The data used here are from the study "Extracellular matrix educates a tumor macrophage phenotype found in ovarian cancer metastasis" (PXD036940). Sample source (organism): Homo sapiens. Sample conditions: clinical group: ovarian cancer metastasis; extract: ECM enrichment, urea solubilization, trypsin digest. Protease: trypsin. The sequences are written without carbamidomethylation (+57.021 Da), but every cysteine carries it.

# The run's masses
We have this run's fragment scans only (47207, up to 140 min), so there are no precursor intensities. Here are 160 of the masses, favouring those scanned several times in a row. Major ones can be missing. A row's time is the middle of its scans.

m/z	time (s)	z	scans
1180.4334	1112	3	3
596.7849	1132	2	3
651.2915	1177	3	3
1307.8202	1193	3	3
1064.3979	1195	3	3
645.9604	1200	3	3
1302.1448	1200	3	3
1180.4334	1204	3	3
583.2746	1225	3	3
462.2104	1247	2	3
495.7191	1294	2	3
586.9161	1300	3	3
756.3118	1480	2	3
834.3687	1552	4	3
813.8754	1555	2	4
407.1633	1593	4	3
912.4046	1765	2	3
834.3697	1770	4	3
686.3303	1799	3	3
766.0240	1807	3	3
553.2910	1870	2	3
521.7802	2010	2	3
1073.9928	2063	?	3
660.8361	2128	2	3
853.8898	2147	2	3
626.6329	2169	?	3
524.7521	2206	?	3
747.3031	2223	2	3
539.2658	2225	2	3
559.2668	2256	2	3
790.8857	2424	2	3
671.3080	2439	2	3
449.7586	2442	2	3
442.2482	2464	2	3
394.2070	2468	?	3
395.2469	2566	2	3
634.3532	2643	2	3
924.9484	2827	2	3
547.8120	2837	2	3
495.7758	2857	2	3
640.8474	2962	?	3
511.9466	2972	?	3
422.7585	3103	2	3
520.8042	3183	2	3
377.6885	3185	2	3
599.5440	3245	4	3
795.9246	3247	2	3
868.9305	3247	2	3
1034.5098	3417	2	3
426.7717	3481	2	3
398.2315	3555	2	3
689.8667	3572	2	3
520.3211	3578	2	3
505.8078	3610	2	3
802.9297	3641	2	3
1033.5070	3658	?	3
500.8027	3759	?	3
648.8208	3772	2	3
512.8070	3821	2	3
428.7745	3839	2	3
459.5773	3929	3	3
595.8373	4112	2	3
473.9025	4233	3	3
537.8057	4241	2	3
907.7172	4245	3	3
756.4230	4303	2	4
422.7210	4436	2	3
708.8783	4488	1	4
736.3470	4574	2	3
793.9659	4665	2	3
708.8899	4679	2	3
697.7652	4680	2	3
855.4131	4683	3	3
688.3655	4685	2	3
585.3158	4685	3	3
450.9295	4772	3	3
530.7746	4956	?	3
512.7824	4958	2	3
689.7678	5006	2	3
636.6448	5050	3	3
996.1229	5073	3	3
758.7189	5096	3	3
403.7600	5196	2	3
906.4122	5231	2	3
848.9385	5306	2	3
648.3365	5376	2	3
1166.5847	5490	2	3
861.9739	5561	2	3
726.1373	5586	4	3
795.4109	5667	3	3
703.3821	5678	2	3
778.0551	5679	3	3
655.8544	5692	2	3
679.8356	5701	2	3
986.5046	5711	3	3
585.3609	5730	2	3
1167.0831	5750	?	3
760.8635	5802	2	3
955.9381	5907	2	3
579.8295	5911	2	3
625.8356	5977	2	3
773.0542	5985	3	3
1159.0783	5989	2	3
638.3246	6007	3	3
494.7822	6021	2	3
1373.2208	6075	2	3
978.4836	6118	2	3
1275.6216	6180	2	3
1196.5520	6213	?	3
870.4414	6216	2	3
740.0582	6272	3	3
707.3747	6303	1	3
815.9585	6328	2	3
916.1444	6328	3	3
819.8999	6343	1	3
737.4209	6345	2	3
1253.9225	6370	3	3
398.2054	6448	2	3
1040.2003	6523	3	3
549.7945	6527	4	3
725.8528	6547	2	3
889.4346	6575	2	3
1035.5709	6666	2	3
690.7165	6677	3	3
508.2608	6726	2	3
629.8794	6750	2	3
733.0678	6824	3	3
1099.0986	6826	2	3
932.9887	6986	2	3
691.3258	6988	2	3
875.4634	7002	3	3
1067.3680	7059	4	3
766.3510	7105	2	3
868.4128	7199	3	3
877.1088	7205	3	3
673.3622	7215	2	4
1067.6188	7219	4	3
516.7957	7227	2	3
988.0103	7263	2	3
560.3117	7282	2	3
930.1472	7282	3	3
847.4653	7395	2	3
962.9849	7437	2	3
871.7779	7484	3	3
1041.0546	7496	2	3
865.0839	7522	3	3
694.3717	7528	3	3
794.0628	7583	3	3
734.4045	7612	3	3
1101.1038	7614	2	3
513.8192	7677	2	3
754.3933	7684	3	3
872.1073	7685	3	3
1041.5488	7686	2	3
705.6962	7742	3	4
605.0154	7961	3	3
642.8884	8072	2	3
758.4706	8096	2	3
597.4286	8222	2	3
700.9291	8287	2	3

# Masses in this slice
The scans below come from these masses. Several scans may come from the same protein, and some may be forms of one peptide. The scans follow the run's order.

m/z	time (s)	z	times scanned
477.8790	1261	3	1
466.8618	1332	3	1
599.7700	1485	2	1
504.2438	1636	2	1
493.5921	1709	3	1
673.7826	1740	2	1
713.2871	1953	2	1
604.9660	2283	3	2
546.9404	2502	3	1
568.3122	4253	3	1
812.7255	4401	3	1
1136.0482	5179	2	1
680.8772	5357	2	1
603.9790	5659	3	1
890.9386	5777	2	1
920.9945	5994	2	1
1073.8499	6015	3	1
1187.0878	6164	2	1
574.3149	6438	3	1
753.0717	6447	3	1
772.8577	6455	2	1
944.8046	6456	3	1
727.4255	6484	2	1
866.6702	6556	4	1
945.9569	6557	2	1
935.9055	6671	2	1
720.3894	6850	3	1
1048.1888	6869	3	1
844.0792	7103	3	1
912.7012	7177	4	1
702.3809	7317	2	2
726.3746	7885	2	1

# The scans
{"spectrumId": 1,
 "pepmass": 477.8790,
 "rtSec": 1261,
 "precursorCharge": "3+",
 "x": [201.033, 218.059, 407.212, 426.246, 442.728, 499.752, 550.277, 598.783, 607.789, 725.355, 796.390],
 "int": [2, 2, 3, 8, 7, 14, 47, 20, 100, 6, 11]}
Peak assignments: 426.25 -> y4, 407.21 -> y7²⁺, 442.73 -> y8²⁺, 499.75 -> y9²⁺, 550.28 -> y10²⁺, 607.79 -> y11²⁺, 218.06 -> b2, 725.36 -> y6-NH3, 796.39 -> y7-NH3, 598.78 -> y11-H2O²⁺
Peptide: GCDTNAACRPGPR, probability 99%
From: Nidogen-1 (NID1, P14543)

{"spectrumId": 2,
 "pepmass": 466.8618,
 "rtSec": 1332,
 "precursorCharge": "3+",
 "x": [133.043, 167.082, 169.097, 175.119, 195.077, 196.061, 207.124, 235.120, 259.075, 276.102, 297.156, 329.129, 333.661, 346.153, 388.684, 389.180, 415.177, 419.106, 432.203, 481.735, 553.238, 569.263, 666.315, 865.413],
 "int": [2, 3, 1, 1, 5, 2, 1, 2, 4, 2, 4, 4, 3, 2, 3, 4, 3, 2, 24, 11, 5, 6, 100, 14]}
Peak assignments: 175.12 -> y1, 432.20 -> y3, 569.26 -> y4, 666.32 -> y5, 333.66 -> y5²⁺, 865.41 -> y7, 481.74 -> y8²⁺, 415.18 -> y3-NH3, 389.18 -> y6-NH3²⁺, 553.24 -> y9-NH3²⁺, 259.08 -> b2-H2O, 419.11 -> b3-H2O, 169.10 -> int(PA), 207.12 -> int(PH-CO), 235.12 -> int(PH), 297.16 -> int(PAQ), 329.13 -> int(CPA), 133.04 -> imm(C(cam))
Peptide: EM(ox)CPAQPHPCR, probability 99%
From: Fibrillin-1 (FBN1, P35555)

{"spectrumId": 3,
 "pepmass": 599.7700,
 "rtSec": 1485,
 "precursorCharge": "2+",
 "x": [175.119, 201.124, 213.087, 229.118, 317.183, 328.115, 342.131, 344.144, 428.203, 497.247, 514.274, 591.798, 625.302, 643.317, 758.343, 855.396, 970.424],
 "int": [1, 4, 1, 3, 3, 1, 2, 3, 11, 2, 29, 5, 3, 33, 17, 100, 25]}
Peak assignments: 175.12 -> y1, 514.27 -> y4, 643.32 -> y5, 758.34 -> y6, 855.40 -> y7, 428.20 -> y7²⁺, 970.42 -> y8, 229.12 -> b2, 344.14 -> b3, 497.25 -> y4-NH3, 625.30 -> y5-H2O, 201.12 -> a2, 213.09 -> int(DP), 328.12 -> int(DPD), 342.13 -> int(EDP)
Peptide: VEDPDEPQNR, probability 99%
From: Cadherin-5 (CDH5, P33151)

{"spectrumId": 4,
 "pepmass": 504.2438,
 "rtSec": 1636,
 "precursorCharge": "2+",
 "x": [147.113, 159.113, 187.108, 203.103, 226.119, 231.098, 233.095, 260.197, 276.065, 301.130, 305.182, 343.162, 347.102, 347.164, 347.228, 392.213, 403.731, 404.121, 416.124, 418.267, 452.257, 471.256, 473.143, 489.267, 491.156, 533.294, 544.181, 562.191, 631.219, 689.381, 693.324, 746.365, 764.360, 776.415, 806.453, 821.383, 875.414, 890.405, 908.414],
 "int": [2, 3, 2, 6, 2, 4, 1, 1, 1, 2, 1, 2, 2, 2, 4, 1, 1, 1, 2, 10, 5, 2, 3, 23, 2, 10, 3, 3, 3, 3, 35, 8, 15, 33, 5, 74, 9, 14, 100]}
Peak assignments: 147.11 -> y1, 260.20 -> y2, 347.23 -> y3, 418.27 -> y4, 533.29 -> y5, 693.32 -> y6, 347.16 -> y6²⁺, 764.36 -> y7, 821.38 -> y8, 908.41 -> y9, 187.11 -> b2, 890.41 -> y9-H2O, 226.12 -> b3-H2O, 159.11 -> a2, 276.07 -> int(CD), 347.10 -> int(ACD), 404.12 -> int(GACD)
Peptide: VSGACDASIK, probability 99%
From: Guanine nucleotide-binding protein G(I)/G(S)/G(T) subunit beta-2 (GNB2, P62879)

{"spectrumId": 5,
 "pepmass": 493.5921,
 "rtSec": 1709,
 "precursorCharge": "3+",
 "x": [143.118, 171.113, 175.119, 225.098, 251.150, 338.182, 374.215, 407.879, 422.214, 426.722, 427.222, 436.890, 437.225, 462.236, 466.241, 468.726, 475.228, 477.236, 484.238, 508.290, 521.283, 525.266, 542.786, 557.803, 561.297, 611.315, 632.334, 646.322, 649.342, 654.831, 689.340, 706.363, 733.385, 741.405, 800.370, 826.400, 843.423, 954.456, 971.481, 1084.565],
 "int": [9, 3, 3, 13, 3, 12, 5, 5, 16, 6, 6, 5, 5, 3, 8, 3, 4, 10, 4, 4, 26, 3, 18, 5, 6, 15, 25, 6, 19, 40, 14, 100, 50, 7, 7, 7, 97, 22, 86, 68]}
Peak assignments: 175.12 -> y1, 374.22 -> y3, 521.28 -> y4, 649.34 -> y5, 706.36 -> y6, 843.42 -> y7, 422.21 -> y7²⁺, 971.48 -> y8, 1084.57 -> y9, 542.79 -> y9²⁺, 611.32 -> y10²⁺, 407.88 -> y10³⁺, 654.83 -> y11²⁺, 436.89 -> y11³⁺, 171.11 -> b2, 508.29 -> b5, 689.34 -> y6-NH3, 826.40 -> y7-NH3, 954.46 -> y8-NH3, 646.32 -> y11-NH3²⁺, 143.12 -> a2, 225.10 -> int(SH), 251.15 -> int(HL), 338.18 -> int(SHL), 466.24 -> int(SHLQ), 475.23 -> int(QFQA), 437.23 -> y11³⁺ isotope
Peptide: AVSHLQHGQFQAR, probability 99%
From: Perilipin-4 (PLIN4, Q96Q06)

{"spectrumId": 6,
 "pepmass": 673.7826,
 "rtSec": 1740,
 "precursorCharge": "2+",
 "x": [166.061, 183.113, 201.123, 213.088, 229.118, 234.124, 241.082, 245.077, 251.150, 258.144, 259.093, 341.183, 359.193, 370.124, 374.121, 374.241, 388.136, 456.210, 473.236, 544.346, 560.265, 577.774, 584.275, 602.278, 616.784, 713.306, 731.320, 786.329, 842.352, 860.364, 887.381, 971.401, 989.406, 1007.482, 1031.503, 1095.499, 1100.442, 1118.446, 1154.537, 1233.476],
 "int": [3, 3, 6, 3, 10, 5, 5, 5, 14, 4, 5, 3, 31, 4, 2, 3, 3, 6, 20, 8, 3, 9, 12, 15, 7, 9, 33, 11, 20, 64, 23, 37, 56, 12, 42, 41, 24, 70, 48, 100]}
Peak assignments: 359.19 -> y3, 473.24 -> y4, 602.28 -> y5, 731.32 -> y6, 860.36 -> y7, 989.41 -> y8, 1118.45 -> y9, 1233.48 -> y10, 229.12 -> b2, 341.18 -> y3-H2O, 456.21 -> y4-NH3, 713.31 -> y6-H2O, 842.35 -> y7-H2O, 971.40 -> y8-H2O, 1100.44 -> y9-H2O, 201.12 -> a2, 213.09 -> int(PD), 241.08 -> int(EE-H2O), 245.08 -> int(DE), 259.09 -> int(EE), 370.12 -> int(EEE-H2O), 374.12 -> int(DEE), 388.14 -> int(EEE)
Peptide: LDEEEEENPDK, probability 99%
From: Plasma membrane calcium-transporting ATPase 4 (ATP2B4, P23634)

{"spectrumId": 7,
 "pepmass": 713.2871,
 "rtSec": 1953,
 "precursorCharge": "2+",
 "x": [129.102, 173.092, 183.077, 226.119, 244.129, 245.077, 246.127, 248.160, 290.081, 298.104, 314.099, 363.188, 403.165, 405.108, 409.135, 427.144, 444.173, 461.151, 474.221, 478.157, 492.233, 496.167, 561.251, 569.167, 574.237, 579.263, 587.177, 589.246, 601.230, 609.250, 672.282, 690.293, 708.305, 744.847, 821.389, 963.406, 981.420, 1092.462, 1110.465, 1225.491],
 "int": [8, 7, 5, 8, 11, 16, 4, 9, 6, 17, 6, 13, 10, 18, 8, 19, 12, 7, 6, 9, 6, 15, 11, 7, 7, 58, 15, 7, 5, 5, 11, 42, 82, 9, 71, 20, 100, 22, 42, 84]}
Peak assignments: 248.16 -> y2, 363.19 -> y3, 492.23 -> y4, 579.26 -> y5, 708.31 -> y6, 821.39 -> y7, 981.42 -> y8, 1110.47 -> y9, 1225.49 -> y10, 474.22 -> y4-H2O, 561.25 -> y5-H2O, 690.29 -> y6-H2O, 963.41 -> y8-H2O, 1092.46 -> y9-H2O, 183.08 -> b2-H2O, 298.10 -> b3-H2O, 427.14 -> b4-H2O, 587.18 -> b5-H2O, 173.09 -> a2, 244.13 -> int(DK), 245.08 -> int(DE), 290.08 -> int(EC), 403.17 -> int(ECI), 405.11 -> int(DEC), 461.15 -> int(ESED)
Peptide: EADECIESEDKT, probability 99%
From: Olfactomedin-like protein 1 (OLFML1, Q6UWY5)

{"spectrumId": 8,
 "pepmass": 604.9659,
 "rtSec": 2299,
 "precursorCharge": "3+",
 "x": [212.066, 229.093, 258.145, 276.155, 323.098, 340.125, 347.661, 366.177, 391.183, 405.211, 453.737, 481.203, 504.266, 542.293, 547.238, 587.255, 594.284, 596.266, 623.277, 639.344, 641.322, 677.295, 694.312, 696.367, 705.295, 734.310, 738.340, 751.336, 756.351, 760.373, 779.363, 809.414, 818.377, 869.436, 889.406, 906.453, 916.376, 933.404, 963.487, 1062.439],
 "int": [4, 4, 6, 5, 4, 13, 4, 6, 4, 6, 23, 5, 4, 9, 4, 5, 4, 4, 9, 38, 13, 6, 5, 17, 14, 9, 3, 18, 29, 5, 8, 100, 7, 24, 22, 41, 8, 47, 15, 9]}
Peak assignments: 542.29 -> y6, 639.34 -> y7, 696.37 -> y8, 809.41 -> y9, 405.21 -> y9²⁺, 453.74 -> y10²⁺, 963.49 -> y11, 779.36 -> b9, 258.15 -> y3-NH3
Peptide: VGPP(ox)GPSGNAGPP(ox)GPP(ox)GPAGK, probability 30%
From: Collagen alpha-1(I) chain (COL1A1, P02452), if the peptide is right

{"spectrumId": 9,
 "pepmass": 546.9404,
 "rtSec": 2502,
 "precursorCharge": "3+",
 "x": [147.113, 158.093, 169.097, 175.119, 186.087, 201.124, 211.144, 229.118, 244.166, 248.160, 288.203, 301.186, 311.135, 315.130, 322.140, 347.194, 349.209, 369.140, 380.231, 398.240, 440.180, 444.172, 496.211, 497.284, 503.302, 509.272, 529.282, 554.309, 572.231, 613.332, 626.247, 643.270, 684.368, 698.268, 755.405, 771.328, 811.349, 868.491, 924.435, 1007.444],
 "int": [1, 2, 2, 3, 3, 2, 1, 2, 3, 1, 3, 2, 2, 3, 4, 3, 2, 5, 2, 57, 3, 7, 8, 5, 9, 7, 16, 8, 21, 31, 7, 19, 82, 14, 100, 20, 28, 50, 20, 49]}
Peak assignments: 147.11 -> y1, 244.17 -> y2, 301.19 -> y3, 398.24 -> y4, 613.33 -> y6, 684.37 -> y7, 755.41 -> y8, 868.49 -> y9, 186.09 -> b2, 315.13 -> b3, 444.17 -> b4, 572.23 -> b5, 643.27 -> b6, 771.33 -> b7, 380.23 -> y4-H2O, 509.27 -> y5-NH3, 626.25 -> b6-NH3, 158.09 -> a2
Peptide: NAEEQAQLAASQPGPK, probability 99%
From: Perilipin-4 (PLIN4, Q96Q06)

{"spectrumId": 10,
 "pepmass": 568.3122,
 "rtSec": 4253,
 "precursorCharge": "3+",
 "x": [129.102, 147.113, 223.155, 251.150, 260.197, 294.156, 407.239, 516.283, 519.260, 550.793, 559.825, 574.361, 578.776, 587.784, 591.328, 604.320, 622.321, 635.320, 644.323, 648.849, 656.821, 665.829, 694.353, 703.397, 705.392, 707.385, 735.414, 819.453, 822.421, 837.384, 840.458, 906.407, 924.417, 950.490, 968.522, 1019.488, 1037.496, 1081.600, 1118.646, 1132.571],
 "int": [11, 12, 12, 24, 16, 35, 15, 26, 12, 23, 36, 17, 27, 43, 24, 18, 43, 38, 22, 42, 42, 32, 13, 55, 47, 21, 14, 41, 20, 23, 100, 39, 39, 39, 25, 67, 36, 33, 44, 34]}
Peak assignments: 147.11 -> y1, 260.20 -> y2, 574.36 -> y5, 703.40 -> y6, 840.46 -> y7, 968.52 -> y8, 1081.60 -> y9, 648.85 -> y11²⁺, 705.39 -> y12²⁺, 516.28 -> y13³⁺, 294.16 -> b2, 407.24 -> b3, 735.41 -> b6, 665.83 -> b11²⁺, 604.32 -> b5-H2O, 656.82 -> b11-H2O²⁺, 129.10 -> a1, 223.16 -> int(HI-CO), 251.15 -> int(HI)
Peptide: (carb)-LHISQLQHENSILK, probability 85%
From: Dynactin subunit 1 (DCTN1, Q14203)

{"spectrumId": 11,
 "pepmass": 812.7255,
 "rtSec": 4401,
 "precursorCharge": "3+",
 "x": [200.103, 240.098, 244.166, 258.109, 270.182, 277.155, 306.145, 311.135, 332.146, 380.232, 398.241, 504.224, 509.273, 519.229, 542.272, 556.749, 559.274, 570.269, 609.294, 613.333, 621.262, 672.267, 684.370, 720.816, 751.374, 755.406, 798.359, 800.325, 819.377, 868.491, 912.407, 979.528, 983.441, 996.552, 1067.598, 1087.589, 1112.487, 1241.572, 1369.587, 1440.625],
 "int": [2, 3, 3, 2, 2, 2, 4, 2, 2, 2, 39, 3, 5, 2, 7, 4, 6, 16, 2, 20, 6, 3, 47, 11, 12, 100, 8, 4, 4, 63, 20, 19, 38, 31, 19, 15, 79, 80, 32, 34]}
Against scan 9, this peptide measures about 797.36 Da heavier. Recurring here: scan 9's y2, y4, y6, y7, y8 and y9. Shifted by that mass: that scan's b2 to 983.44 (b9 here), b3 to 1112.49 (b10 here), b5 to 1369.59 (b12 here), b6 to 1440.63 (b13 here).
Peak assignments: 244.17 -> y2, 398.24 -> y4, 613.33 -> y6, 684.37 -> y7, 755.41 -> y8, 868.49 -> y9, 996.55 -> y10, 1067.60 -> y11, 570.27 -> b5, 798.36 -> b7, 912.41 -> b8, 983.44 -> b9, 1112.49 -> b10, 556.75 -> b10²⁺, 621.26 -> b11²⁺, 1369.59 -> b12, 1440.63 -> b13, 720.82 -> b13²⁺, 380.23 -> y4-H2O, 509.27 -> y5-NH3, 979.53 -> y10-NH3, 542.27 -> a5, 200.10 -> int(QA), 240.10 -> int(EQ-H2O), 258.11 -> int(EQ), 672.27 -> int(PMNAEE)
Peptide: GDIFHPMNAEEQAQLAASQPGPK, probability 99%
From: Perilipin-4 (PLIN4, Q96Q06)

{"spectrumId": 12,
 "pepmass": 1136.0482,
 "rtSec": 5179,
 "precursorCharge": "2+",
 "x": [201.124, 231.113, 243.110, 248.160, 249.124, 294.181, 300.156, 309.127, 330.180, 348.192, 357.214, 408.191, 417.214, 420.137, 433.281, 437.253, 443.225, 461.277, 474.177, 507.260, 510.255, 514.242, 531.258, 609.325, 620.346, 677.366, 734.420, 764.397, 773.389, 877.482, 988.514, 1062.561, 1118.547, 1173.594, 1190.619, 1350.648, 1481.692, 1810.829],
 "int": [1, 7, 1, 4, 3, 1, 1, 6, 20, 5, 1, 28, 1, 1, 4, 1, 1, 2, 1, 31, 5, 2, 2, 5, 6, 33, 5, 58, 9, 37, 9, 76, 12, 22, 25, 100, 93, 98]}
Peak assignments: 248.16 -> y2, 408.19 -> y3, 507.26 -> y4, 620.35 -> y5, 677.37 -> y6, 764.40 -> y7, 877.48 -> y8, 1062.56 -> y10, 1190.62 -> y11, 1350.65 -> y12, 1481.69 -> y13, 1810.83 -> y16, 249.12 -> b2, 348.19 -> b3, 461.28 -> b4, 988.51 -> y9-NH3, 1173.59 -> y11-NH3, 231.11 -> b2-H2O, 330.18 -> b3-H2O, 773.39 -> b7-NH3, 433.28 -> a4, 201.12 -> int(TV), 243.11 -> int(NQ), 357.21 -> int(SGIV), 420.14 -> int(QMC), 443.23 -> int(ISNQ), 474.18 -> int(CQGQ)
Peptide: FTVISNQMCQGQLSGIVCTK, probability 99%
From: Fibrillin-1 (FBN1, P35555)

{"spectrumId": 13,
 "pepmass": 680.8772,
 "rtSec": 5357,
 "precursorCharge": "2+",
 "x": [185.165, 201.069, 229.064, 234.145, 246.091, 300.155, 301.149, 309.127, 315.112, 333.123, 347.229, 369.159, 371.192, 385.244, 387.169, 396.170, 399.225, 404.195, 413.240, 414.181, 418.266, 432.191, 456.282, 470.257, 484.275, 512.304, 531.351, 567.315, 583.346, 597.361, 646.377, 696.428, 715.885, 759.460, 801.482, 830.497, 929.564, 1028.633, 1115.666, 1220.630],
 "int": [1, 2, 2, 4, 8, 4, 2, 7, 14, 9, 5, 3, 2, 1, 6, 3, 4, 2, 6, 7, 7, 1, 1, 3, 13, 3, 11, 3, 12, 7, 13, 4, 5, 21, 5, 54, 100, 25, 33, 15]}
Peak assignments: 234.15 -> y2, 347.23 -> y3, 418.27 -> y4, 531.35 -> y5, 646.38 -> y6, 759.46 -> y7, 830.50 -> y8, 929.56 -> y9, 1028.63 -> y10, 1115.67 -> y11, 246.09 -> b2, 333.12 -> b3, 432.19 -> b4, 456.28 -> y9-H2O²⁺, 229.06 -> b2-NH3, 315.11 -> b3-H2O, 414.18 -> b4-H2O, 404.20 -> a4, 300.16 -> int(ALD), 301.15 -> int(NSV), 385.24 -> int(LAIS), 399.23 -> int(VALD), 413.24 -> int(ALDL)
Peptide: MNSVVALDLAISK, probability 99%
From: Nidogen-1 (NID1, P14543)

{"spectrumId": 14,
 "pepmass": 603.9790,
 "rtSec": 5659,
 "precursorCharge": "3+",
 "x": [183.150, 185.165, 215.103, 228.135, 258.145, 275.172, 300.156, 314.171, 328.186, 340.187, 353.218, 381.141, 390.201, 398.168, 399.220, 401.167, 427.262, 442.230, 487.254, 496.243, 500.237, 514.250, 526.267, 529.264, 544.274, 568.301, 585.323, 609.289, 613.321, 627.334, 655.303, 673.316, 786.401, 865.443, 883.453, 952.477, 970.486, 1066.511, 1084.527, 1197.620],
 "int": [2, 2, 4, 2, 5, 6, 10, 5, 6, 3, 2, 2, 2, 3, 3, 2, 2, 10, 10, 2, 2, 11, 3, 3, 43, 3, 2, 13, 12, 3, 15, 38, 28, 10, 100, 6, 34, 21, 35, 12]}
Peak assignments: 275.17 -> y2, 390.20 -> y3, 487.25 -> y4, 544.27 -> y5, 673.32 -> y6, 786.40 -> y7, 883.45 -> y8, 442.23 -> y8²⁺, 970.49 -> y9, 1084.53 -> y10, 1197.62 -> y11, 300.16 -> b3, 399.22 -> b4, 514.25 -> b5, 613.32 -> b6, 258.15 -> y2-NH3, 526.27 -> y5-H2O, 655.30 -> y6-H2O, 865.44 -> y8-H2O, 952.48 -> y9-H2O, 1066.51 -> y10-H2O, 496.24 -> b5-H2O, 585.32 -> a6, 215.10 -> int(VD), 228.14 -> int(LN), 314.17 -> int(VDV), 328.19 -> int(DIV), 340.19 -> int(PLE), 398.17 -> int(GPDQ), 427.26 -> int(IVDV), 609.29 -> int(PLEGPD)
Peptide: ADIVDVLNSPLEGPDQK, probability 99%
From: Acyl-coenzyme A thioesterase 1 (ACOT1, Q86TX2) (or a close relative)

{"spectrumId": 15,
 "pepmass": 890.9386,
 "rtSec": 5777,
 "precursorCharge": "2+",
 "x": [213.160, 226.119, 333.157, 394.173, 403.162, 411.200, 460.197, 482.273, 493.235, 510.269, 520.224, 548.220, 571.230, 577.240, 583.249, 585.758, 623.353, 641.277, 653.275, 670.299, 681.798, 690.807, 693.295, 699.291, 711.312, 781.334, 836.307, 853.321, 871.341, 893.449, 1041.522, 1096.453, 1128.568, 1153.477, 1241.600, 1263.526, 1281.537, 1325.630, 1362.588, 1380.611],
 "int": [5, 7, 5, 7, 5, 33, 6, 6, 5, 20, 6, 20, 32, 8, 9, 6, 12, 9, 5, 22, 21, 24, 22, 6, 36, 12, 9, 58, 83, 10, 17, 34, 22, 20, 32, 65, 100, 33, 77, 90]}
Peak assignments: 333.16 -> b3, 583.25 -> b5, 711.31 -> b6, 871.34 -> b7, 1096.45 -> b9, 1153.48 -> b10, 1281.54 -> b11, 1380.61 -> b12, 403.16 -> b4-NH3, 693.30 -> b6-H2O, 1263.53 -> b11-H2O, 1362.59 -> b12-H2O, 213.16 -> int(VI), 226.12 -> int(PQ), 411.20 -> int(PQGQ), 510.27 -> int(PQGQV), 623.35 -> int(PQGQVI)
Peptide: QGFSYQCPQGQVIVAV, probability 99%
From: Dermatopontin (DPT, Q07507)

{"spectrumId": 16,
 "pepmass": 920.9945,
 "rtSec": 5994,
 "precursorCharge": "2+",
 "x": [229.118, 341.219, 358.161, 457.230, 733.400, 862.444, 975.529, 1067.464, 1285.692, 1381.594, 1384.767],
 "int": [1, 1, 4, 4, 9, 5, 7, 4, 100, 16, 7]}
Peak assignments: 733.40 -> y7, 862.44 -> y8, 975.53 -> y9, 1285.69 -> y12, 1384.77 -> y13, 229.12 -> b2, 358.16 -> b3, 457.23 -> b4
Peptide: VEEVVPNVIEPSFGLGR, probability 90%
From: Glycine--tRNA ligase (GARS1, P41250)

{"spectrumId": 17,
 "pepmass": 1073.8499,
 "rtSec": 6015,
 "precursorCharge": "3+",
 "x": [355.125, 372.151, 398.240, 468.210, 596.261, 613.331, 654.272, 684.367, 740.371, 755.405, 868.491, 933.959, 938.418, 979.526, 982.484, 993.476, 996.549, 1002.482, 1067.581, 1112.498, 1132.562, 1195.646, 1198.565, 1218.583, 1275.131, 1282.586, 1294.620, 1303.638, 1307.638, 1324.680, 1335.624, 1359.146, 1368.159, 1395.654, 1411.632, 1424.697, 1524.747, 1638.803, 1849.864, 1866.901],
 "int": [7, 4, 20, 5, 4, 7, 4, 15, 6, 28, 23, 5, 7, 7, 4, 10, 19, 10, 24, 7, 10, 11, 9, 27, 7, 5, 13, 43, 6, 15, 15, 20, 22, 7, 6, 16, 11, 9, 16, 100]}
Against scan 11, this peptide measures about 783.37 Da heavier. The peaks in common include scan 11's y4, y6, y7, y8, y9, y10 and y11. Moved by the same mass, divided by the ion's charge: that scan's b13²⁺ to 1112.50 (b20²⁺ here).
Peak assignments: 398.24 -> y4, 613.33 -> y6, 684.37 -> y7, 755.41 -> y8, 868.49 -> y9, 996.55 -> y10, 1067.58 -> y11, 1195.65 -> y12, 1324.68 -> y13, 1524.75 -> y15, 1638.80 -> y16, 1866.90 -> y18, 933.96 -> y18²⁺, 1002.48 -> y19²⁺, 1132.56 -> y21²⁺, 1218.58 -> y23²⁺, 1275.13 -> y24²⁺, 1303.64 -> y25²⁺, 1368.16 -> y26²⁺, 1424.70 -> y27²⁺, 372.15 -> b3, 1112.50 -> b20²⁺, 979.53 -> y10-NH3, 1849.86 -> y18-NH3, 993.48 -> y19-H2O²⁺, 1294.62 -> y25-H2O²⁺, 1359.15 -> y26-H2O²⁺, 355.13 -> b3-NH3, 468.21 -> b4-NH3, 596.26 -> b5-H2O, 654.27 -> b6-NH3, 938.42 -> b9-H2O, 1198.57 -> b11-H2O, 1335.62 -> b12-H2O
Peptide: QNELEGLGDIFHPMNAEEQAQLAASQPGPK, probability 99%
From: Perilipin-4 (PLIN4, Q96Q06)

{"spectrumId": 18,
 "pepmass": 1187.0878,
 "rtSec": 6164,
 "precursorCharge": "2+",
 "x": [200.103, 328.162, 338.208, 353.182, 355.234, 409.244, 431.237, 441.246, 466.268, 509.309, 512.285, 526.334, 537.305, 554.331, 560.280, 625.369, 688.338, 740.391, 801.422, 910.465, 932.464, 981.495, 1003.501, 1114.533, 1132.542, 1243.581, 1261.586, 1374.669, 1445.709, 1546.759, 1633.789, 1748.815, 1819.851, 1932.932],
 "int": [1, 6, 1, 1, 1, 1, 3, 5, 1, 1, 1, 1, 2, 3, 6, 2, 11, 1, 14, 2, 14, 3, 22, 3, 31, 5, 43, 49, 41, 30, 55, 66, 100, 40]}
Peak assignments: 431.24 -> y3, 560.28 -> y4, 688.34 -> y5, 801.42 -> y6, 932.46 -> y7, 1003.50 -> y8, 1132.54 -> y9, 1261.59 -> y10, 1374.67 -> y11, 1445.71 -> y12, 1546.76 -> y13, 1633.79 -> y14, 1748.82 -> y15, 1819.85 -> y16, 1932.93 -> y17, 200.10 -> b2, 328.16 -> b3, 441.25 -> b4, 554.33 -> b5, 625.37 -> b6, 740.39 -> b7, 1114.53 -> y9-H2O, 1243.58 -> y10-H2O, 537.31 -> b5-NH3, 910.47 -> b9-H2O, 981.50 -> b10-H2O, 526.33 -> a5, 355.23 -> int(QLL)
Peptide: AQQLLAN(deam)STALEEAMLQEQQR, probability 90%
From: Laminin subunit alpha-5 (LAMA5, O15230)

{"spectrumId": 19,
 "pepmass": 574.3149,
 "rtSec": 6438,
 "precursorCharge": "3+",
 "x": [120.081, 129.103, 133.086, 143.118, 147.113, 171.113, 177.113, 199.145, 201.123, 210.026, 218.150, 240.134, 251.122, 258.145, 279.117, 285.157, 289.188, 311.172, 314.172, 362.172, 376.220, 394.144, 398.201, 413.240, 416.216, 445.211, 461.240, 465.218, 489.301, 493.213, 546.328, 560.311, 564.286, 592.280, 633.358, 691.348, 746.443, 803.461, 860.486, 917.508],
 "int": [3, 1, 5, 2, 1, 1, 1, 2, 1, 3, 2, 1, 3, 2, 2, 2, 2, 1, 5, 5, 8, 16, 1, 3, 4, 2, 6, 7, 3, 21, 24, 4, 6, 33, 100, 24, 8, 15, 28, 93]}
Peak assignments: 147.11 -> y1, 218.15 -> y2, 289.19 -> y3, 376.22 -> y4, 489.30 -> y5, 546.33 -> y6, 633.36 -> y7, 746.44 -> y8, 803.46 -> y9, 860.49 -> y10, 917.51 -> y11, 279.12 -> b2, 394.14 -> b3, 493.21 -> b4, 592.28 -> b5, 691.35 -> b6, 129.10 -> y1-H2O, 201.12 -> y2-NH3, 251.12 -> a2, 465.22 -> a4, 564.29 -> a5, 143.12 -> int(IG-CO), 171.11 -> int(IG), 199.15 -> int(VV), 240.13 -> int(GIS-H2O), 258.15 -> int(GIS), 285.16 -> int(IGGG), 314.17 -> int(DVV), 362.17 -> int(FDV), 413.24 -> int(DVVV), 461.24 -> int(FDVV), 120.08 -> imm(F)
Peptide: MFDVVVIGGGISGLSAAK, probability 99%
From: Amine oxidase [flavin-containing] A (MAOA, P21397)

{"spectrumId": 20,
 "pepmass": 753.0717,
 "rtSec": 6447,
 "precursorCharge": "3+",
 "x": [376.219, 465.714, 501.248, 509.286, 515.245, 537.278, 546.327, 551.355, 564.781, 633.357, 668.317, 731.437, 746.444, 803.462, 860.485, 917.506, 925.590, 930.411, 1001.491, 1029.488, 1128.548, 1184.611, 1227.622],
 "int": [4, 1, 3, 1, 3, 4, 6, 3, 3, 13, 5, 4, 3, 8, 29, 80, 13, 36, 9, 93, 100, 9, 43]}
Against scan 19, this peptide measures about 536.27 Da heavier. Shared peaks include scan 19's y4, y6, y7, y8, y9, y10 and y11. Shifted by that mass: that scan's b3 to 930.41 (b9 here), b4 to 1029.49 (b10 here), b5 to 1128.55 (b11 here), b6 to 1227.62 (b12 here).
Peak assignments: 376.22 -> y4, 546.33 -> y6, 633.36 -> y7, 746.44 -> y8, 803.46 -> y9, 860.49 -> y10, 917.51 -> y11, 537.28 -> b6, 668.32 -> b7, 930.41 -> b9, 465.71 -> b9²⁺, 1029.49 -> b10, 515.25 -> b10²⁺, 1128.55 -> b11, 564.78 -> b11²⁺, 1227.62 -> b12, 509.29 -> a6, 1001.49 -> a10
Peptide: ASIAGHMFDVVVIGGGISGLSAAK, probability 99%
From: Amine oxidase [flavin-containing] A (MAOA, P21397)

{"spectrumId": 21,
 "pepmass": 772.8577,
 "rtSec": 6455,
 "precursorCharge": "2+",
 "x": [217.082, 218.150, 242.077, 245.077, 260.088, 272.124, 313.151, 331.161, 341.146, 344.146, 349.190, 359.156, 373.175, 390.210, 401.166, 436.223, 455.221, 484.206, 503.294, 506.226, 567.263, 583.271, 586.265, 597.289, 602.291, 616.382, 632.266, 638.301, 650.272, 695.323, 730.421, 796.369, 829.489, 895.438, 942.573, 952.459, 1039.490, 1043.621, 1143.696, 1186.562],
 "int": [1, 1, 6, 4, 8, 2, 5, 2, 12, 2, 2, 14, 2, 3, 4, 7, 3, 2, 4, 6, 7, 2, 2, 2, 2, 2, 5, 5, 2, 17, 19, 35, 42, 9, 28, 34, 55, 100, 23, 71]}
Peak assignments: 218.15 -> y2, 349.19 -> y3, 436.22 -> y4, 567.26 -> y5, 638.30 -> y6, 695.32 -> y7, 796.37 -> y8, 895.44 -> y9, 952.46 -> y10, 1039.49 -> y11, 1186.56 -> y12, 260.09 -> b2, 359.16 -> b3, 506.23 -> b4, 650.27 -> b6, 242.08 -> b2-H2O, 341.15 -> b3-H2O, 632.27 -> b6-H2O, 331.16 -> a3
Peptide: (carb)-DTVFSGVTGAMSMAK, probability 85%
From: Perilipin-4 (PLIN4, Q96Q06)

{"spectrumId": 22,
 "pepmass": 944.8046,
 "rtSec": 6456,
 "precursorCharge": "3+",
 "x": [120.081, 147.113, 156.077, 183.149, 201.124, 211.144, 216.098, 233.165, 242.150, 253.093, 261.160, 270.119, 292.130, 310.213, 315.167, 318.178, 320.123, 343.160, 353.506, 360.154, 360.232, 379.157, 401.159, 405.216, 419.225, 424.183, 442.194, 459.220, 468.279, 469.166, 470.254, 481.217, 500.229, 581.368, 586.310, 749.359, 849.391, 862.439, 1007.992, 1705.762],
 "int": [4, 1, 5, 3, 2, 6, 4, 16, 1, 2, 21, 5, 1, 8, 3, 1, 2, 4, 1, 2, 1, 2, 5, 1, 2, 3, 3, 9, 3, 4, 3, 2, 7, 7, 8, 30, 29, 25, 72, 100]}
Peak assignments: 156.08 -> y1, 270.12 -> y2, 401.16 -> y3, 500.23 -> y4, 849.39 -> y7, 1705.76 -> y14, 1007.99 -> y17²⁺, 261.16 -> b2, 360.23 -> b3, 253.09 -> y2-NH3, 233.17 -> a2, 183.15 -> int(PI-CO), 211.14 -> int(PI), 216.10 -> int(SQ), 310.21 -> int(VPI), 315.17 -> int(SQV), 360.15 -> int(GSSQ), 120.08 -> imm(F)
Peptide: IFVGSSQVPIVFENTDLHSYVVMNH, probability 90%
From: Nidogen-1 (NID1, P14543)

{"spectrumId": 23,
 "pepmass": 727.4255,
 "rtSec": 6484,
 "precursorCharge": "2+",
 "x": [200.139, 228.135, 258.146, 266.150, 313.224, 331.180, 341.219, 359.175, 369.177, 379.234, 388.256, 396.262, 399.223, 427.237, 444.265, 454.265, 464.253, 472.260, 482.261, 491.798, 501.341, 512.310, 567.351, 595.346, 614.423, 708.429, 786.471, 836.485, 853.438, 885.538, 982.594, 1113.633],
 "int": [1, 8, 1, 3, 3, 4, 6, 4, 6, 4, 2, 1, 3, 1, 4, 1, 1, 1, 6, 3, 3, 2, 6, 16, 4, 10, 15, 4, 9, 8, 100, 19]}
Peak assignments: 388.26 -> y3, 501.34 -> y4, 614.42 -> y5, 786.47 -> y7, 885.54 -> y8, 982.59 -> y9, 491.80 -> y9²⁺, 1113.63 -> y10, 228.14 -> b3, 341.22 -> b4, 472.26 -> b5, 258.15 -> y2-NH3, 200.14 -> a3, 313.22 -> a4, 444.27 -> a5, 369.18 -> int(PVGD), 399.22 -> int(GDLL), 482.26 -> int(PVGDL), 595.35 -> int(PVGDLL)
Peptide: GGILMPVGDLLIQK, probability 99%
From: Platelet glycoprotein 4 (CD36, P16671)

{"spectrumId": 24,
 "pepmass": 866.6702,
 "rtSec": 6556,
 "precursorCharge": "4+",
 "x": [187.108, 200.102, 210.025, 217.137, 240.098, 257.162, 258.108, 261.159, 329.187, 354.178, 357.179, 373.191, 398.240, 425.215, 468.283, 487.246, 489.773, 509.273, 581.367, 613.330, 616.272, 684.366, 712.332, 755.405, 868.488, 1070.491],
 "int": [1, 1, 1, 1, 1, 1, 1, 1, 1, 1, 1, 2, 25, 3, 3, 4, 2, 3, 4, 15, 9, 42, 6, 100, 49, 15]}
Against scan 17, the neutral mass is about 244.12 Da heavier. The peaks in common include scan 17's y4, y6, y7, y8 and y9. Moved by the same mass: scan 17's b3 to 616.27 (b5 here).
Peak assignments: 398.24 -> y4, 613.33 -> y6, 684.37 -> y7, 755.41 -> y8, 868.49 -> y9, 373.19 -> b3, 616.27 -> b5, 1070.49 -> b19²⁺, 509.27 -> y5-NH3, 489.77 -> y10-H2O²⁺, 712.33 -> b6-NH3, 217.14 -> a2, 200.10 -> int(QA), 240.10 -> int(EQ-H2O), 258.11 -> int(EQ), 261.16 -> int(IF), 357.18 -> int(NEL)
Peptide: MLQNELEGLGDIFHPMNAEEQAQLAASQPGPK, probability 90%
From: Perilipin-4 (PLIN4, Q96Q06)

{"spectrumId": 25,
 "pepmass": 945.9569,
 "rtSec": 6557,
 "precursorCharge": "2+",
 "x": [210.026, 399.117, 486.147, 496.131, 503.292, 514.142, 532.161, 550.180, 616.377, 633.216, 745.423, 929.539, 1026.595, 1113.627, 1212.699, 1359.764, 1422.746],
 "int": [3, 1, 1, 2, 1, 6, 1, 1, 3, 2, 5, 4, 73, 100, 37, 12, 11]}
Peak assignments: 503.29 -> y5, 616.38 -> y6, 745.42 -> y7, 929.54 -> y9, 1026.60 -> y10, 1113.63 -> y11, 1212.70 -> y12, 1359.76 -> y13, 532.16 -> b5, 399.12 -> b4-H2O, 514.14 -> b5-H2O
Peptide: EDGDDFVSPALELSGALR, probability 90%
From: Nidogen-1 (NID1, P14543)

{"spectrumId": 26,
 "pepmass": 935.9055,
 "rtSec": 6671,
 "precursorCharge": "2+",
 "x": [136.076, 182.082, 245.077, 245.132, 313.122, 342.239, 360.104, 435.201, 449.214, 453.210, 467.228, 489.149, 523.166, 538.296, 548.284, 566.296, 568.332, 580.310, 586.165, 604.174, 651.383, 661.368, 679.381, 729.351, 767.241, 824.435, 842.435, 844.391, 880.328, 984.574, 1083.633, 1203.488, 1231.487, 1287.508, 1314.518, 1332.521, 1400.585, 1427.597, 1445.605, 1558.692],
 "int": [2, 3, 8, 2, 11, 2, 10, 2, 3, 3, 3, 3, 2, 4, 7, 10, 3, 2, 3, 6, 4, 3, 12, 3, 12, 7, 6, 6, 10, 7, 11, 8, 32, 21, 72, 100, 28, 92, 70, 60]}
Peak assignments: 182.08 -> y1, 313.12 -> y2, 245.08 -> b2, 360.10 -> b3, 489.15 -> b4, 604.17 -> b5, 767.24 -> b6, 880.33 -> b7, 1231.49 -> b10, 1332.52 -> b11, 1445.61 -> b12, 1558.69 -> b13, 586.17 -> b5-H2O, 1314.52 -> b11-H2O, 1427.60 -> b12-H2O, 1203.49 -> a10, 245.13 -> int(IM), 453.21 -> int(VDHT), 467.23 -> int(DHTI), 523.17 -> int(DEDY), 136.08 -> imm(Y)
Peptide: DEDEDYIVDHTIIMY, probability 98%
From: Protein SCO1 homolog, mitochondrial (SCO1, O75880)

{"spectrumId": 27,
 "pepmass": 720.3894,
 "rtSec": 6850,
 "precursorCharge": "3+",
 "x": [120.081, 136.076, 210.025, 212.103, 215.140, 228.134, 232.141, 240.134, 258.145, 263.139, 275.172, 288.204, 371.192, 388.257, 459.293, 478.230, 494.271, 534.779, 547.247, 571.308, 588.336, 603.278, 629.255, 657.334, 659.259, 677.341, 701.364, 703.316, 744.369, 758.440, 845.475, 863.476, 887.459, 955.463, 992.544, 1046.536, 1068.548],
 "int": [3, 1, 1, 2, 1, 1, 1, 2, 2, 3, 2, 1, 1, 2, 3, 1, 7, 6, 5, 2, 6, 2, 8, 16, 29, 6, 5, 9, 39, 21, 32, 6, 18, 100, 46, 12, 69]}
Peak assignments: 275.17 -> y2, 388.26 -> y3, 459.29 -> y4, 588.34 -> y5, 758.44 -> y7, 845.48 -> y8, 992.54 -> y9, 258.15 -> b2, 494.27 -> b4, 657.33 -> b5, 744.37 -> b6, 955.46 -> b8, 478.23 -> b8²⁺, 1068.55 -> b9, 534.78 -> b9²⁺, 701.36 -> b12²⁺, 571.31 -> y5-NH3, 240.13 -> b2-H2O, 212.10 -> int(PN), 228.13 -> int(NL), 371.19 -> int(GIEA), 120.08 -> imm(F), 136.08 -> imm(Y)
Peptide: (carb)-TIVHYSPNLVFSGIEAIQK, probability 85%
From: Integrin alpha-1 (ITGA1, P56199)

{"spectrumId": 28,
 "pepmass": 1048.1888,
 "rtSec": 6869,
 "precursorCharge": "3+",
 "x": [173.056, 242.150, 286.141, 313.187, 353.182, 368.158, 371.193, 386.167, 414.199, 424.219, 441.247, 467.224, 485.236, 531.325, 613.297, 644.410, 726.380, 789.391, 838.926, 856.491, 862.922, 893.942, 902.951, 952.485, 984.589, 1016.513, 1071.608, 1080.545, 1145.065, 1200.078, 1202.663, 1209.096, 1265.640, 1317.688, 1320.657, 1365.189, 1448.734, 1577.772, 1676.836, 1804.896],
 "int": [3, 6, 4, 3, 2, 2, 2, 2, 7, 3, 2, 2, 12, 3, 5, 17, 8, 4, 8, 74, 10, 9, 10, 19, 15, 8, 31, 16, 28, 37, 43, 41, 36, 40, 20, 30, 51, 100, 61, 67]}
Peak assignments: 531.33 -> y5, 644.41 -> y6, 856.49 -> y8, 984.59 -> y9, 1071.61 -> y10, 1202.66 -> y11, 1317.69 -> y12, 1448.73 -> y13, 1577.77 -> y14, 789.39 -> y14²⁺, 1676.84 -> y15, 838.93 -> y15²⁺, 1804.90 -> y16, 902.95 -> y16²⁺, 952.49 -> y17²⁺, 1016.51 -> y18²⁺, 1080.55 -> y19²⁺, 1145.07 -> y20²⁺, 1209.10 -> y21²⁺, 1265.64 -> y22²⁺, 1365.19 -> y24²⁺, 173.06 -> b1, 286.14 -> b2, 414.20 -> b3, 485.24 -> b4, 613.30 -> b5, 726.38 -> b6, 893.94 -> y16-H2O²⁺, 467.22 -> b4-H2O, 1320.66 -> b11-H2O, 242.15 -> int(LQ), 313.19 -> int(LQA), 353.18 -> int(LQE-H2O), 368.16 -> int(QEQ-H2O), 371.19 -> int(LQE), 386.17 -> int(QEQ), 441.25 -> int(LQAQ)
Peptide: (carb)-ELQAQLQEQQVQVEMDMSKPDLTAALR, probability 60%
From: Desmin (DES, P17661), if the peptide is right

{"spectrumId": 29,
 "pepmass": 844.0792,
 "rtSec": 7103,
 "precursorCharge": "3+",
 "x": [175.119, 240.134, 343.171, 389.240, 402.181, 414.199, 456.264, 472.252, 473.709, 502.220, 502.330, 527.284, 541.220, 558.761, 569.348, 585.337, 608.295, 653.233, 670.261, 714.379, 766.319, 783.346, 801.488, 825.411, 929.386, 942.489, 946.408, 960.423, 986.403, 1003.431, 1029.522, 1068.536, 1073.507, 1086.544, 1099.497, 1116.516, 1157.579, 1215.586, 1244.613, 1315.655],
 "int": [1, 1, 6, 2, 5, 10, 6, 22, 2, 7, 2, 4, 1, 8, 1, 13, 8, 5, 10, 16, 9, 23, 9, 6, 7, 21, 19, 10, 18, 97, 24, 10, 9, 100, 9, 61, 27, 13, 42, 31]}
Peak assignments: 175.12 -> y1, 472.25 -> y4, 585.34 -> y5, 714.38 -> y6, 942.49 -> y8, 1029.52 -> y9, 1086.54 -> y10, 1157.58 -> y11, 1244.61 -> y12, 1315.66 -> y13, 541.22 -> b4, 670.26 -> b5, 783.35 -> b6, 946.41 -> b7, 473.71 -> b7²⁺, 1003.43 -> b8, 502.22 -> b8²⁺, 1116.52 -> b9, 558.76 -> b9²⁺, 1215.59 -> b10, 608.30 -> b10²⁺, 825.41 -> y7-H2O, 1068.54 -> y10-H2O
Peptide: (carb)-HSLCELYGIVASAGSVEELPAER, probability 80%
From: Perilipin-4 (PLIN4, Q96Q06), if the peptide is right

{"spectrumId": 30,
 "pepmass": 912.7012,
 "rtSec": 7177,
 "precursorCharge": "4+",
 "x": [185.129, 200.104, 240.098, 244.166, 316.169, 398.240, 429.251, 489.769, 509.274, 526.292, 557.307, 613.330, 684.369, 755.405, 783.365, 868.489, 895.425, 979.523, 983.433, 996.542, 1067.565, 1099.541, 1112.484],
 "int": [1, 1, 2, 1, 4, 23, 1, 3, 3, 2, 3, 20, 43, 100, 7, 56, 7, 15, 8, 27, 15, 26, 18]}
Relative to scan 24, this peptide measures about 184.12 Da heavier. The peaks in common include scan 24's y4, y6, y7, y8 and y9. Moved by the same mass: scan 24's b3 to 557.31 (b5 here).
Peak assignments: 244.17 -> y2, 398.24 -> y4, 526.29 -> y5, 613.33 -> y6, 684.37 -> y7, 755.41 -> y8, 868.49 -> y9, 996.54 -> y10, 185.13 -> b2, 316.17 -> b3, 429.25 -> b4, 557.31 -> b5, 1099.54 -> b10, 509.27 -> y5-NH3, 979.52 -> y10-NH3, 489.77 -> y10-H2O²⁺, 783.37 -> b7-NH3, 200.10 -> int(QA)
Peptide: LAMLQNELEGLGDIFHPMNAEEQAQLAASQPGPK, probability 90%
From: Perilipin-4 (PLIN4, Q96Q06)

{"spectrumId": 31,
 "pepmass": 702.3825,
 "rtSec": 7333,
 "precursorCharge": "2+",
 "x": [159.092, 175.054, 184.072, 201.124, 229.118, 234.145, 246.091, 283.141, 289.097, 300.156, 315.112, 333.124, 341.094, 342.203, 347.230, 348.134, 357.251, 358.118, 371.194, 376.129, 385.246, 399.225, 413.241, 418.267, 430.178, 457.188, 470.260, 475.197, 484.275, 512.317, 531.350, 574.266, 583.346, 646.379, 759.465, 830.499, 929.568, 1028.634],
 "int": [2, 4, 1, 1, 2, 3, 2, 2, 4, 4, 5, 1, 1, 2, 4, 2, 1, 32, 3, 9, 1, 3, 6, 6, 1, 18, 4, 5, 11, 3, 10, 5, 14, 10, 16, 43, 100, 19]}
Relative to scan 13, the neutral mass is about 43.01 Da heavier. Shared peaks include scan 13's y3, y4, y5, y6, y7, y8, y9 and y10. Moved by the same mass: scan 13's b2 to 289.10, b3 to 376.13, b4 to 475.20.
Peak assignments: 234.15 -> y2, 347.23 -> y3, 418.27 -> y4, 531.35 -> y5, 646.38 -> y6, 759.47 -> y7, 830.50 -> y8, 929.57 -> y9, 1028.63 -> y10, 175.05 -> b1, 289.10 -> b2, 376.13 -> b3, 475.20 -> b4, 574.27 -> b5, 358.12 -> b3-H2O, 457.19 -> b4-H2O, 348.13 -> a3, 201.12 -> int(IS), 229.12 -> int(LD), 300.16 -> int(ALD), 342.20 -> int(LDL), 385.25 -> int(LAIS), 399.23 -> int(VALD), 413.24 -> int(ALDL)
Peptide: (carb)-MNSVVALDLAISK, probability 90%
From: Nidogen-1 (NID1, P14543)

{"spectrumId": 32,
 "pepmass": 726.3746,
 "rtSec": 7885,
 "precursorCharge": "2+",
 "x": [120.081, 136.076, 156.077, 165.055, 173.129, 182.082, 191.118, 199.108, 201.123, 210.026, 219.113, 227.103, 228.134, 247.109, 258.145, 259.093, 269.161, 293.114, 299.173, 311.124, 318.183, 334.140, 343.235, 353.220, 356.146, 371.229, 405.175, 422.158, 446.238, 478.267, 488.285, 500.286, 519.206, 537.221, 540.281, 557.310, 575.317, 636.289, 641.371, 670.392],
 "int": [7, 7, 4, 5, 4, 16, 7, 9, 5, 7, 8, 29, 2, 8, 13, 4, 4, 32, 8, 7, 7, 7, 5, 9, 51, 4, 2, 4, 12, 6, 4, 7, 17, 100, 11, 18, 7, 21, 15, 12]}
Peak assignments: 182.08 -> y1, 311.12 -> y2, 537.22 -> y4, 636.29 -> y5, 201.12 -> b2, 258.15 -> b3, 371.23 -> b4, 575.32 -> b6, 293.11 -> y2-H2O, 422.16 -> y3-H2O, 519.21 -> y4-H2O, 353.22 -> b4-H2O, 500.29 -> b5-H2O, 557.31 -> b6-H2O, 670.39 -> b7-H2O, 173.13 -> a2, 343.24 -> a4, 199.11 -> int(PE-CO), 227.10 -> int(PE), 228.13 -> int(QV), 259.09 -> int(EE), 299.17 -> int(GLQ), 318.18 -> int(GLF), 356.15 -> int(PEE), 446.24 -> int(FGLQ), 120.08 -> imm(F), 136.08 -> imm(Y)
Peptide: SLGLFGLQVPEEY, probability 99%
From: Complex I assembly factor ACAD9, mitochondrial (ACAD9, Q9H845)

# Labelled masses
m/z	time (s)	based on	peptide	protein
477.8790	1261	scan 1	GCDTNAACRPGPR	NID1
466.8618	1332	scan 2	EM(ox)CPAQPHPCR	FBN1
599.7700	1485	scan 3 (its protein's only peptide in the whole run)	VEDPDEPQNR	CDH5 (rests on one peptide)
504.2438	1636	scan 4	VSGACDASIK	GNB2
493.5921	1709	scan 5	AVSHLQHGQFQAR	PLIN4
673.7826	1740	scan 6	LDEEEEENPDK	ATP2B4
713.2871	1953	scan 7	EADECIESEDKT	OLFML1
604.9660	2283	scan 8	VGPP(ox)GPSGNAGPP(ox)GPP(ox)GPAGK (only a guess)	COL1A1, if the peptide is right
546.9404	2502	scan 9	NAEEQAQLAASQPGPK	PLIN4
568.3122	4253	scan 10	(carb)-LHISQLQHENSILK	DCTN1
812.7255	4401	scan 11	GDIFHPMNAEEQAQLAASQPGPK	PLIN4
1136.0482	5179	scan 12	FTVISNQMCQGQLSGIVCTK	FBN1
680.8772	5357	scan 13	MNSVVALDLAISK	NID1
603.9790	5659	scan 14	ADIVDVLNSPLEGPDQK	ACOT1 (or a close relative)
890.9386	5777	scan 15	QGFSYQCPQGQVIVAV	DPT
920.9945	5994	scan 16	VEEVVPNVIEPSFGLGR	GARS1
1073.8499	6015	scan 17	QNELEGLGDIFHPMNAEEQAQLAASQPGPK	PLIN4
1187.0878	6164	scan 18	AQQLLAN(deam)STALEEAMLQEQQR	LAMA5
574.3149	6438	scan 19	MFDVVVIGGGISGLSAAK	MAOA
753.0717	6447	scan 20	ASIAGHMFDVVVIGGGISGLSAAK	MAOA
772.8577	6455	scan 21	(carb)-DTVFSGVTGAMSMAK	PLIN4
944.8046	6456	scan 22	IFVGSSQVPIVFENTDLHSYVVMNH	NID1
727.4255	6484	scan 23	GGILMPVGDLLIQK	CD36
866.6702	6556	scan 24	MLQNELEGLGDIFHPMNAEEQAQLAASQPGPK	PLIN4
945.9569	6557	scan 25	EDGDDFVSPALELSGALR	NID1
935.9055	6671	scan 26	DEDEDYIVDHTIIMY	SCO1
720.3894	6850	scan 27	(carb)-TIVHYSPNLVFSGIEAIQK	ITGA1
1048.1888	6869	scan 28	(carb)-ELQAQLQEQQVQVEMDMSKPDLTAALR (uncertain)	DES, if the peptide is right
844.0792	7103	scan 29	(carb)-HSLCELYGIVASAGSVEELPAER (uncertain)	PLIN4, if the peptide is right
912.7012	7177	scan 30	LAMLQNELEGLGDIFHPMNAEEQAQLAASQPGPK	PLIN4
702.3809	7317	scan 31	(carb)-MNSVVALDLAISK	NID1
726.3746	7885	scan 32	SLGLFGLQVPEEY	ACAD9

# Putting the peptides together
- Scans 1, 13, 22, 25 and 31: 4 peptides of Nidogen-1 (NID1, P14543). These scans cover residues 47-64, 442-466, 678-690 and 1170-1182 of its 1247 residues.
- Scans 2 and 12: 2 peptides of Fibrillin-1 (FBN1, P35555). These scans cover residues 187-206 and 222-232 of its 2871 residues.
- Scans 5, 9, 11, 17, 21, 24 and 30: 7 peptides of Perilipin-4 (PLIN4, Q96Q06). These scans cover residues 995-1009, 1149-1182 and 1210-1222 of its 1371 residues. Scan 29 may belong here too.
- Scans 19 and 20: 2 peptides of Amine oxidase [flavin-containing] A (MAOA, P21397). These scans cover residues 7-30 of its 527 residues.